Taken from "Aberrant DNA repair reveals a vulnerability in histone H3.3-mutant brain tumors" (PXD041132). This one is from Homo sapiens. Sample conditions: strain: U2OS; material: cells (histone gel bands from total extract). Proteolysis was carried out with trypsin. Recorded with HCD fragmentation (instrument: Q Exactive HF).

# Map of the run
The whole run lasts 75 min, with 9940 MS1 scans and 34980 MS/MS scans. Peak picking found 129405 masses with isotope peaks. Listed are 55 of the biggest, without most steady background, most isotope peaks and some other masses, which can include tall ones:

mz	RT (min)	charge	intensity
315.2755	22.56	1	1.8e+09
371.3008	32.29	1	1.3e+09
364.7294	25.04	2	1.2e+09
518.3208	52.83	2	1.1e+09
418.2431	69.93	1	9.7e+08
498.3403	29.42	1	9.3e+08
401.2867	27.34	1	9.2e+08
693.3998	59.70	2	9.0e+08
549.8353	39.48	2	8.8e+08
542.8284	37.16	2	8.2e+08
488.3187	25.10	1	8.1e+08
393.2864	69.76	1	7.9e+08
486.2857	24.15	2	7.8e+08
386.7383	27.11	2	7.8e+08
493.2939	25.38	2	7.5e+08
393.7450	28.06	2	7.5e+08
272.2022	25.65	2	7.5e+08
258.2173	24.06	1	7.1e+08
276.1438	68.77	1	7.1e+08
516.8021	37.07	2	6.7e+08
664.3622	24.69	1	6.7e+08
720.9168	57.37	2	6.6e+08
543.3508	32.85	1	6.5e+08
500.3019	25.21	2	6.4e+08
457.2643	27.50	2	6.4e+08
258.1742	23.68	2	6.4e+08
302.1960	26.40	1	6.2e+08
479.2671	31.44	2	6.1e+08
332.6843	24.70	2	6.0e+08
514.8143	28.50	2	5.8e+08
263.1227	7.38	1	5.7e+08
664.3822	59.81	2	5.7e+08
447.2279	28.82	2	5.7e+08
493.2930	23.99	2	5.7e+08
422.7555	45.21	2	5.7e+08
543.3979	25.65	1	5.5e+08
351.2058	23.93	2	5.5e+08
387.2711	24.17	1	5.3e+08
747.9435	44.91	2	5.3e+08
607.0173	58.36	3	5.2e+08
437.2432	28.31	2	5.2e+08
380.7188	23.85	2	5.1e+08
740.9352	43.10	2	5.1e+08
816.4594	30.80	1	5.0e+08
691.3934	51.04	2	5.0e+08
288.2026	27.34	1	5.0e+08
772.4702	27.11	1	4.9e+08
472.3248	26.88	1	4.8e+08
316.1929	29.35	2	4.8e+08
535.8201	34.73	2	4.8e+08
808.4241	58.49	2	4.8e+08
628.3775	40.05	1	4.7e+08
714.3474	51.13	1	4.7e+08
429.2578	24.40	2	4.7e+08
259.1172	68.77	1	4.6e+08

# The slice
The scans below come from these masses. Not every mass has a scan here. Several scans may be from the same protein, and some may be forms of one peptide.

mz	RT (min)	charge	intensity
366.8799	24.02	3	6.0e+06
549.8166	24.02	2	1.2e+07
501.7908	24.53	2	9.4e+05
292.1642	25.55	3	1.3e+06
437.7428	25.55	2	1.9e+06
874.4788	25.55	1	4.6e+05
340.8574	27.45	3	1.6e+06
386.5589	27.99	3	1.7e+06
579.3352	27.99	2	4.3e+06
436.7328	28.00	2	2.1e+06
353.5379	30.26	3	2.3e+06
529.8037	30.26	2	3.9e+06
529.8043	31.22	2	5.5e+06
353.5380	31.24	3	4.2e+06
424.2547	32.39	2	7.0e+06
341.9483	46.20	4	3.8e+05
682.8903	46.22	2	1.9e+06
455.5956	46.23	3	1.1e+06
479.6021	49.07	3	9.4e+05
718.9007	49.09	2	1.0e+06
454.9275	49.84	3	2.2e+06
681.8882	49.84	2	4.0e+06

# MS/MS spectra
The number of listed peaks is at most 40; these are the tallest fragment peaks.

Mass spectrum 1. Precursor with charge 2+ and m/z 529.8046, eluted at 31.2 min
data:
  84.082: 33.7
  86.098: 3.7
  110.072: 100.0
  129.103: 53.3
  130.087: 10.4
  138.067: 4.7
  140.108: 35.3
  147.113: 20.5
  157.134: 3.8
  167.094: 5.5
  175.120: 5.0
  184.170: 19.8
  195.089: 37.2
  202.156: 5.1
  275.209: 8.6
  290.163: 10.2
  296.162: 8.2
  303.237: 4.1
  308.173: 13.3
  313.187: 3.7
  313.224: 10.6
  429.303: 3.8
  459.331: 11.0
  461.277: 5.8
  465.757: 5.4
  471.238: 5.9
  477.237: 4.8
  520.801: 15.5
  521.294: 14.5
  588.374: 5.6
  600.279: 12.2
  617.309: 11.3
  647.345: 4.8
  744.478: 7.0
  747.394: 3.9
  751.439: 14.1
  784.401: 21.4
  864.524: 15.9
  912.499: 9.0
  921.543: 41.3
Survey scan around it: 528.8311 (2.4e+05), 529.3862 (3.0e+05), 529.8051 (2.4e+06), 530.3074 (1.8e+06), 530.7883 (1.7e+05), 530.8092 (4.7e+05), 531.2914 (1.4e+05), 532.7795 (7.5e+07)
Top candidate: HGLYEK[+56.0262]KK, probability 0.85
Source protein: Small ribosomal subunit protein eS24 (RPS24, P62847)
Assigned peaks: imm. K-NH3 (84.082) | imm. L/I (86.098) | imm. H (110.072) | y1-H2O (129.103) | y1-NH3 (130.087) | y1 (147.113) | a2 (167.094) | b2 (195.089) | y2 (275.209) | b3-H2O (290.163) | b3 (308.173) | internal K[+56.0262]K (313.224) | y3 (459.331) | y7^2 (461.277) | b4 (471.238) | internal YEK[+56.0262] (477.237) | p-H2O^2 (520.801) | p-NH3^2 (521.294) | y4 (588.374) | b5 (600.279) | y5 (751.439) | b6 (784.401) | y6 (864.524) | b7 (912.499) | y7 (921.543)

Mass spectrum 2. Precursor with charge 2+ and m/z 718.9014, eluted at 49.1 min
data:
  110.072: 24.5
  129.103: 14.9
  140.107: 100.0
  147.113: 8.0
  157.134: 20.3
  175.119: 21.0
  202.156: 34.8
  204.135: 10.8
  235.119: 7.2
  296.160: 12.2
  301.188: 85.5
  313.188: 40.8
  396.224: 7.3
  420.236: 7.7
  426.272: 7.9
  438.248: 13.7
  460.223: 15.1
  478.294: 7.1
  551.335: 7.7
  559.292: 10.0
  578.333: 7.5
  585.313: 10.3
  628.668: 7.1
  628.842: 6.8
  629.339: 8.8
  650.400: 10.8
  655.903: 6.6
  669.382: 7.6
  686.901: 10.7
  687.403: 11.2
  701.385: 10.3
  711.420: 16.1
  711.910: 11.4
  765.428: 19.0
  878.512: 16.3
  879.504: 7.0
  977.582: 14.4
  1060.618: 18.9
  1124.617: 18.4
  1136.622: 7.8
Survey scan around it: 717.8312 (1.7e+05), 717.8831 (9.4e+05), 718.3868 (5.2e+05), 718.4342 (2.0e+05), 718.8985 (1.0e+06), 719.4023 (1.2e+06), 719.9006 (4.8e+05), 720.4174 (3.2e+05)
Top candidate: K[+56.0262]QM[+15.9949]VIDVLHPGK, probability 0.90
Source protein: Small ribosomal subunit protein eS24 (RPS24, P62847)
Assigned peaks: imm. H (110.072) | y1-H2O (129.103) | y1 (147.113) | a1 (157.134) | y2 (204.135) | internal HP (235.119) | b2-NH3 (296.160) | y3 (301.188) | b2 (313.188) | b3-CH4SO (396.224) | y4-H2O (420.236) | y4 (438.248) | b3 (460.223) | y5 (551.335) | b4 (559.292) | y6 (650.400) | p-CH4SO^2 (686.901) | p-CH4SO^2+i (687.403) | y7 (765.428) | y8 (878.512) | y9 (977.582) | y10-CH4SO (1060.618) | y10 (1124.617) | b9 (1136.622)

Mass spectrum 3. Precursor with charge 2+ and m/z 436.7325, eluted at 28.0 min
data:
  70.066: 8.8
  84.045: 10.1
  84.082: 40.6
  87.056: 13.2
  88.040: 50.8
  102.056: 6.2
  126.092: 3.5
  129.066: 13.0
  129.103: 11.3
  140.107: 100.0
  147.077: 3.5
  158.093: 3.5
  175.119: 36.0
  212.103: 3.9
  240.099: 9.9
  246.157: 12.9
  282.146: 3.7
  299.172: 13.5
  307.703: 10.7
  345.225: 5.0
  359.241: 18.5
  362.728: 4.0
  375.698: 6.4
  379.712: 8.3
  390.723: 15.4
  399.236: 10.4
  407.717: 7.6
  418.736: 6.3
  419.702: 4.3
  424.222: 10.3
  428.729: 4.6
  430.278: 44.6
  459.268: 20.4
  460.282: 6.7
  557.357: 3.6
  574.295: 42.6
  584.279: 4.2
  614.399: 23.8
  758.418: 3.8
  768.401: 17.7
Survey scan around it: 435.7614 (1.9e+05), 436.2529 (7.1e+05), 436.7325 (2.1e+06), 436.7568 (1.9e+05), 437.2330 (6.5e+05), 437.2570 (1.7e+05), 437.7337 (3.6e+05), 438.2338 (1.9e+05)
Top candidate: NK[+56.0262]DNVAR, probability 0.90
Source protein: Leukocyte receptor cluster member 1 (LENG1, Q96BZ8)
Assigned peaks: a1 (87.056) | imm. D (88.040) | y1-NH3 (158.093) | y1 (175.119) | y2 (246.157) | b2-NH3 (282.146) | b2 (299.172) | y3 (345.225) | y6^2 (379.712) | y4 (459.268) | y5 (574.295) | y6 (758.418)

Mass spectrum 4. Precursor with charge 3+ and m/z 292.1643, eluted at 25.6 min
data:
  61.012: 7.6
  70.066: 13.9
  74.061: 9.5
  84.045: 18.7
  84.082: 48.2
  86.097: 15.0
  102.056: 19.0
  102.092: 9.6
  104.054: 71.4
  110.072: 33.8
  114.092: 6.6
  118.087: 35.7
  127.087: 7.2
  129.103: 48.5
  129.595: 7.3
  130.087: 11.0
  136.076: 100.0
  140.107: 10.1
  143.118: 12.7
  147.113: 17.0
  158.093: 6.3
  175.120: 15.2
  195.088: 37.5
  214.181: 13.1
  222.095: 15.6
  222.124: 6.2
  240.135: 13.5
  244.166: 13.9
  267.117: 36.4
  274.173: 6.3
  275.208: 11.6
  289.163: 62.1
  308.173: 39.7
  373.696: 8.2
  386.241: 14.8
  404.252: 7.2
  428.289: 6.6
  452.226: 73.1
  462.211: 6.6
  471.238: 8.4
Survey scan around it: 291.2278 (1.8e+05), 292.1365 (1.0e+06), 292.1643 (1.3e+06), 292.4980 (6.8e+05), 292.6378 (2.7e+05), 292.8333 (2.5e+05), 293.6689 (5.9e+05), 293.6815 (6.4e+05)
Compared with scan 1, the neutral mass is about 184.12 Da lighter. The peaks in common include that scan's b2, b3, b4, y1 and y2. Moved by the same mass: scan 1's y4 to 404.252 (y3 here).
Top candidate: HGLYEKK, probability 0.99
Source protein: Small ribosomal subunit protein eS24 (RPS24, P62847)
Assigned peaks: y1^2 (74.061) | imm. E-H2O (84.045) | imm. K-NH3 (84.082) | imm. L/I (86.097) | imm. E (102.056) | imm. H (110.072) | y1-H2O (129.103) | y2-NH3^2 (129.595) | y1-NH3 (130.087) | imm. Y (136.076) | y1 (147.113) | b2 (195.088) | y2 (275.208) | b3 (308.173) | y3-H2O (386.241) | y3 (404.252) | b4 (471.238)

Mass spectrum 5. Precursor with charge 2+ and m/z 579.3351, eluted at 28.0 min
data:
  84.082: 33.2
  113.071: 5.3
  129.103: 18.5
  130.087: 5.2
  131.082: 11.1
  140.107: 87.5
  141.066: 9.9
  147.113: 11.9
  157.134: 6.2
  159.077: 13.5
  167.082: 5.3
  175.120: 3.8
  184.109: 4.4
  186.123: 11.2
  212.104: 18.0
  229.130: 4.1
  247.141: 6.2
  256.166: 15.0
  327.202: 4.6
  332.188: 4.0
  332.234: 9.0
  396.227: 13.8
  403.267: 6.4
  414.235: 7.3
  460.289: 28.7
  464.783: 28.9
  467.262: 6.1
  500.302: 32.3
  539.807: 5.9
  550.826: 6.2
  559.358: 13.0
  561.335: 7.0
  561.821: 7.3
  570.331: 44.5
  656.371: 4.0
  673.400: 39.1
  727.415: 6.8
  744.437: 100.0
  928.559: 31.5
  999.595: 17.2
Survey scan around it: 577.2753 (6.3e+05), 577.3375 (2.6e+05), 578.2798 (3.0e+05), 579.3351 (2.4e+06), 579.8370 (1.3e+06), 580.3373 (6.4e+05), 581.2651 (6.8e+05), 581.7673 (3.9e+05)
Top candidate: GTAK[+56.0262]ANVGAGKK, probability 0.90
Source protein: Small ribosomal subunit protein eS24 (RPS24, P62847)
Assigned peaks: imm. K-NH3 (84.082) | y1-H2O (129.103) | y1-NH3 (130.087) | a2 (131.082) | b2-H2O (141.066) | y1 (147.113) | b2 (159.077) | internal GK (186.123) | b3-H2O (212.104) | internal AK[+56.0262] (256.166) | internal AK[+56.0262]A (327.202) | y3 (332.234) | b4-H2O (396.227) | y4 (403.267) | b4 (414.235) | y5 (460.289) | y9^2 (464.783) | b5-H2O (467.262) | y10^2 (500.302) | y11^2 (550.826) | y6 (559.358) | p-H2O^2 (570.331) | y7-NH3 (656.371) | y7 (673.400) | y8-NH3 (727.415) | y8 (744.437) | y9 (928.559) | y10 (999.595)

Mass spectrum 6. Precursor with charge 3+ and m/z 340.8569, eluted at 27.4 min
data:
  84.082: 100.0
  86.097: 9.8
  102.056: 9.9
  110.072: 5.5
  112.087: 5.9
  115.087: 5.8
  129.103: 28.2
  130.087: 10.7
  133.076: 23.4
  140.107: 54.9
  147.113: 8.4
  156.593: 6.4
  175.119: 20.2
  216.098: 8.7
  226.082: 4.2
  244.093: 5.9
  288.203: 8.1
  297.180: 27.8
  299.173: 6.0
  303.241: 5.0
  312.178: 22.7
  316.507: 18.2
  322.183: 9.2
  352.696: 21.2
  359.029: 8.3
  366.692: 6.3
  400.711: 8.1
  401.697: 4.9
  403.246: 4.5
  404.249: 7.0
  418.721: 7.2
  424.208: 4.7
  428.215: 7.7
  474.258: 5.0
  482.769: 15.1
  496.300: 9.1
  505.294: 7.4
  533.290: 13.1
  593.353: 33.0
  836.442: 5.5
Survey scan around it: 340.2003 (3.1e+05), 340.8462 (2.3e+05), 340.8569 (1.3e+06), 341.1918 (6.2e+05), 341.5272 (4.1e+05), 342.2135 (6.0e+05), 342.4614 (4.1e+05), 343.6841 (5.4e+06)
Top candidate: K[+56.0262]NEPK[+56.0262]HR, probability 0.80; or [+56.0262]-KNEPK[+56.0262]HR, probability 0.05
Source protein: Small ribosomal subunit protein eS24 (RPS24, P62847)
Assigned peaks (best match): imm. E (102.056) | imm. H (110.072) | imm. R-NH3 (112.087) | y2^2 (156.593) | y1 (175.119) | y4^2 (297.180) | b2 (299.173) | y2 (312.178) | y5-H2O^2 (352.696) | y6^2 (418.721) | b3 (428.215) | y3 (496.300) | y4 (593.353) | y6 (836.442)

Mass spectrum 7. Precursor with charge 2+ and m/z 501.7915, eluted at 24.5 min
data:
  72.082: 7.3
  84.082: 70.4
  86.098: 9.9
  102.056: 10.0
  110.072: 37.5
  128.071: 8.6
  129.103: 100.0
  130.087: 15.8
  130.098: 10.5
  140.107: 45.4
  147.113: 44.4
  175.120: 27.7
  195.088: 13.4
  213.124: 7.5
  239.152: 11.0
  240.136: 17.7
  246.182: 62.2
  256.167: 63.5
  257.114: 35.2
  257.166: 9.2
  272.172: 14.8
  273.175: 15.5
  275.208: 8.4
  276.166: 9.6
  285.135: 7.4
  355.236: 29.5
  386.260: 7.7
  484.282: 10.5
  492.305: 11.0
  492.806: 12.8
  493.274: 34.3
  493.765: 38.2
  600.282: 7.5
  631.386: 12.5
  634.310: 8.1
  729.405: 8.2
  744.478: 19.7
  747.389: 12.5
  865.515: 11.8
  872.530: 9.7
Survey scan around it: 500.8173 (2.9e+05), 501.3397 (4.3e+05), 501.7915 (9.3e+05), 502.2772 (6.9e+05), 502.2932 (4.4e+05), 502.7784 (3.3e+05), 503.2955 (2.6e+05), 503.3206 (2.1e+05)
Relative to scan 1, this peptide measures about 56.03 Da lighter. Recurring here: scan 1's b2, b5, y1 and y2. Moved by the same mass: scan 1's y7 to 865.515.
Top candidate: HGLYEKKK, probability 0.99
Source protein: Small ribosomal subunit protein eS24 (RPS24, P62847)
Assigned peaks: imm. K-NH3 (84.082) | imm. L/I (86.098) | imm. E (102.056) | imm. H (110.072) | y1-H2O (129.103) | y1-NH3 (130.087) | y1 (147.113) | b2 (195.088) | y2 (275.208) | p-NH3^2 (493.274) | b5 (600.282) | y7 (865.515)

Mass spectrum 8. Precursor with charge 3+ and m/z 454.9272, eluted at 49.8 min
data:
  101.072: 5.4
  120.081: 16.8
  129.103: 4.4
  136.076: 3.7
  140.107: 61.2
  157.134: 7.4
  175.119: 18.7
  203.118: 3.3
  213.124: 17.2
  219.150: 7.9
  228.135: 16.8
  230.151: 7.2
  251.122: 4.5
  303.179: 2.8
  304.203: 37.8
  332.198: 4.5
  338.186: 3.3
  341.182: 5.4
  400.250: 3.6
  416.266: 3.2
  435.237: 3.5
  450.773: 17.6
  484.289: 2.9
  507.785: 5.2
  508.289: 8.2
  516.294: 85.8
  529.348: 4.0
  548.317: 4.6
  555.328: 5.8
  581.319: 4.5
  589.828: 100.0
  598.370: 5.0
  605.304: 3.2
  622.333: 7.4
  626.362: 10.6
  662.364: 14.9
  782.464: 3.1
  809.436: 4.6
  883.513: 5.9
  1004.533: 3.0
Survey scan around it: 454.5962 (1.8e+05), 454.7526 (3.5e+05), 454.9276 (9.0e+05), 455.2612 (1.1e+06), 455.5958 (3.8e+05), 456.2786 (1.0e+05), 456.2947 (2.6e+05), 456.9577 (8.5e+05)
Top candidate: K[+56.0262]FMTNRLLQR, probability 0.85
Source protein: Small ribosomal subunit protein eS24 (RPS24, P62847)
Assigned peaks: imm. Q (101.072) | imm. F (120.081) | a1 (157.134) | y1 (175.119) | y2 (303.179) | a2 (304.203) | b2 (332.198) | y6^2 (400.250) | y3 (416.266) | y7^2 (450.773) | y8-NH3^2 (507.785) | y8^2 (516.294) | y4 (529.348) | y9-NH3^2 (581.319) | y9^2 (589.828) | y6-NH3 (782.464) | y7-NH3 (883.513)

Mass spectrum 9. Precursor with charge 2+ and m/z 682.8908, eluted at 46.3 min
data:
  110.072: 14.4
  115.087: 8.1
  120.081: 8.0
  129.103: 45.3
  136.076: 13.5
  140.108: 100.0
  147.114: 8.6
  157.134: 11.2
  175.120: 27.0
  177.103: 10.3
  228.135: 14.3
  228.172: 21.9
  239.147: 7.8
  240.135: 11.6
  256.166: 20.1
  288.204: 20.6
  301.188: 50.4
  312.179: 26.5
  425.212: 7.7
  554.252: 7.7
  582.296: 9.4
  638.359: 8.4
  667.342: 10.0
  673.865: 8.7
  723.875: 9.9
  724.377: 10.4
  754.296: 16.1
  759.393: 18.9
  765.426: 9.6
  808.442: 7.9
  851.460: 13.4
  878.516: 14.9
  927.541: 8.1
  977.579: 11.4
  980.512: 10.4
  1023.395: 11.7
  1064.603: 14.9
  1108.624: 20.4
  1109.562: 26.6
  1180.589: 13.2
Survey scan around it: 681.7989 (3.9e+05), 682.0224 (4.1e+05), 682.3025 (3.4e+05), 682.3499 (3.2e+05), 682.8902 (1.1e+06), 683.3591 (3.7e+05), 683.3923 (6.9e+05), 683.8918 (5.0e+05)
Compared with scan 2, this peptide measures about 72.02 Da lighter. The peaks in common include that scan's y1, y3, y7, y8 and y9. Shifted by that mass: scan 2's b9 to 1064.603.
Top candidate: KQMVIDVLHPGK, probability 0.99
Source protein: Small ribosomal subunit protein eS24 (RPS24, P62847)
Assigned peaks: imm. H (110.072) | y1-H2O (129.103) | y1 (147.114) | b2-H2O (239.147) | b2-NH3 (240.135) | y3 (301.188) | y7 (765.426) | y8 (878.516) | b8 (927.541) | y9 (977.579) | b9 (1064.603) | y10 (1108.624)

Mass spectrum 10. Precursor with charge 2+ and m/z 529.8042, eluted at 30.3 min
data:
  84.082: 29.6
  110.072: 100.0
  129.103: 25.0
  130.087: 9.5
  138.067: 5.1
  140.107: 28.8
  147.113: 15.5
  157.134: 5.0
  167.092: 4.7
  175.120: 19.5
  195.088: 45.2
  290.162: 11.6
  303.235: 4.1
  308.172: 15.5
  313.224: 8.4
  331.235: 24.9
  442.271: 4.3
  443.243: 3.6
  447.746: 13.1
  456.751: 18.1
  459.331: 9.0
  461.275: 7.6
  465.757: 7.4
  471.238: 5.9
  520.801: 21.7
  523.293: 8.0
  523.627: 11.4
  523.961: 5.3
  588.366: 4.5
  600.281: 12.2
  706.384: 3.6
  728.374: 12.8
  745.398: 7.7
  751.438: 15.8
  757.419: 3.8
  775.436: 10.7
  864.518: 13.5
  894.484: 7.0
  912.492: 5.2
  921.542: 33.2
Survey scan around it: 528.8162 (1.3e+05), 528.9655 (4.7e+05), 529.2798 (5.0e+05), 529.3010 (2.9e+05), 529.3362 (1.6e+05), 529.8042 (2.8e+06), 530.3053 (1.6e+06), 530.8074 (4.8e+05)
Same precursor as scan 1. A modification may sit on another residue here, which would move the fragments between the two sites. The peaks in common include that scan's b5, b7, y1, y3, y5, y6, y7 and y7^2.
Top candidate: HGLYEKK[+56.0262]K, probability 0.90
Source protein: Small ribosomal subunit protein eS24 (RPS24, P62847)
Assigned peaks: imm. K-NH3 (84.082) | imm. H (110.072) | y1-H2O (129.103) | y1-NH3 (130.087) | y1 (147.113) | a2 (167.092) | b2 (195.088) | b3-H2O (290.162) | b3 (308.172) | y2-H2O (313.224) | y2 (331.235) | a4 (443.243) | b7-H2O^2 (447.746) | b7^2 (456.751) | y3 (459.331) | y7^2 (461.275) | b4 (471.238) | p-H2O^2 (520.801) | b5 (600.281) | b6 (728.374) | y5 (751.438) | y6 (864.518) | b7-H2O (894.484) | b7 (912.492) | y7 (921.542)

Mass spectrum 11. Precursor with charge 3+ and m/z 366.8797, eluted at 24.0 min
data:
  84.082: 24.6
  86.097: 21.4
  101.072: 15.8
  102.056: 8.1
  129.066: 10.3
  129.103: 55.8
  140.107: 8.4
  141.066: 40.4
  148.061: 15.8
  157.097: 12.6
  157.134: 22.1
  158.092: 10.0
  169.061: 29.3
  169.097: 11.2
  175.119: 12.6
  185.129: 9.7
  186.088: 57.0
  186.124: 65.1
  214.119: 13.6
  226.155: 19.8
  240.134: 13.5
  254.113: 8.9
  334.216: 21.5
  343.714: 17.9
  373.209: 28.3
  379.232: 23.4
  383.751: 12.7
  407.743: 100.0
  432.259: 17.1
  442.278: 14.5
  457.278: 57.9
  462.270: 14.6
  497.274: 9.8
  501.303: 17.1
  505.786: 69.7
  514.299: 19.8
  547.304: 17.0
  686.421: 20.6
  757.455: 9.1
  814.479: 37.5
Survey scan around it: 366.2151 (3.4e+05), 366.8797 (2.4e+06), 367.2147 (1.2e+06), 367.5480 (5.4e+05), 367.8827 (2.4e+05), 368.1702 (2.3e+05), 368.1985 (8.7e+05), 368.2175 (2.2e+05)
Top candidate: ANVGAGKKPKE, probability 0.99
Source protein: Small ribosomal subunit protein eS24 (RPS24, P62847)
Assigned peaks: imm. K-NH3 (84.082) | internal GA-CO (101.072) | imm. E (102.056) | internal GA (129.066) | internal VG-CO (129.103) | y1 (148.061) | internal VG (157.097) | a2 (158.092) | b2-NH3 (169.061) | b2 (186.088) | internal GK (186.124) | internal NV (214.119) | internal KP (226.155) | y6^2 (343.714) | y3 (373.209) | y7^2 (379.232) | y8^2 (407.743) | y9^2 (457.278) | y4 (501.303) | y10-NH3^2 (505.786) | y10^2 (514.299) | y6 (686.421) | y7 (757.455) | y8 (814.479)

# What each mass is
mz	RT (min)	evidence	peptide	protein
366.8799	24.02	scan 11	ANVGAGKKPKE	RPS24
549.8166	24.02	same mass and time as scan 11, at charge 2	ANVGAGKKPKE	RPS24
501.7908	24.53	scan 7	HGLYEKKK	RPS24
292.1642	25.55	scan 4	HGLYEKK	RPS24
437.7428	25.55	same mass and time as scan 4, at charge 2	HGLYEKK	RPS24
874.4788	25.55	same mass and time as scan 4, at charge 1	HGLYEKK	RPS24
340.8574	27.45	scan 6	K[+56.0262]NEPK[+56.0262]HR (site uncertain)	RPS24
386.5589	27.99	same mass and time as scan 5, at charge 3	GTAK[+56.0262]ANVGAGKK	RPS24
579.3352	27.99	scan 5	GTAK[+56.0262]ANVGAGKK	RPS24
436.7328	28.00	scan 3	NK[+56.0262]DNVAR	LENG1
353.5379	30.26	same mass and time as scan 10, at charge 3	HGLYEKK[+56.0262]K	RPS24
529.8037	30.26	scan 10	HGLYEKK[+56.0262]K	RPS24
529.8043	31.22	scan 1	HGLYEK[+56.0262]KK	RPS24
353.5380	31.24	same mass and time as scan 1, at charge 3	HGLYEK[+56.0262]KK	RPS24
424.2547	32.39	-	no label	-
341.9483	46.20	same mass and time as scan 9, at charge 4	KQMVIDVLHPGK	RPS24
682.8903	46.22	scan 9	KQMVIDVLHPGK	RPS24
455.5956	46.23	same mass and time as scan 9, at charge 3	KQMVIDVLHPGK	RPS24
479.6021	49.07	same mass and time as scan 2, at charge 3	K[+56.0262]QM[+15.9949]VIDVLHPGK	RPS24
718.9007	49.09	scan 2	K[+56.0262]QM[+15.9949]VIDVLHPGK	RPS24
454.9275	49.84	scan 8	K[+56.0262]FMTNRLLQR	RPS24
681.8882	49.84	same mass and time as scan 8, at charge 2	K[+56.0262]FMTNRLLQR	RPS24

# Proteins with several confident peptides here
- Scans 1, 2, 4, 5, 6, 7, 8, 9, 10 and 11: 7 peptides of Small ribosomal subunit protein eS24 (RPS24, P62847). These scans cover residues 11-32, 84-90, 94-101 and 119-133 of its 133 residues.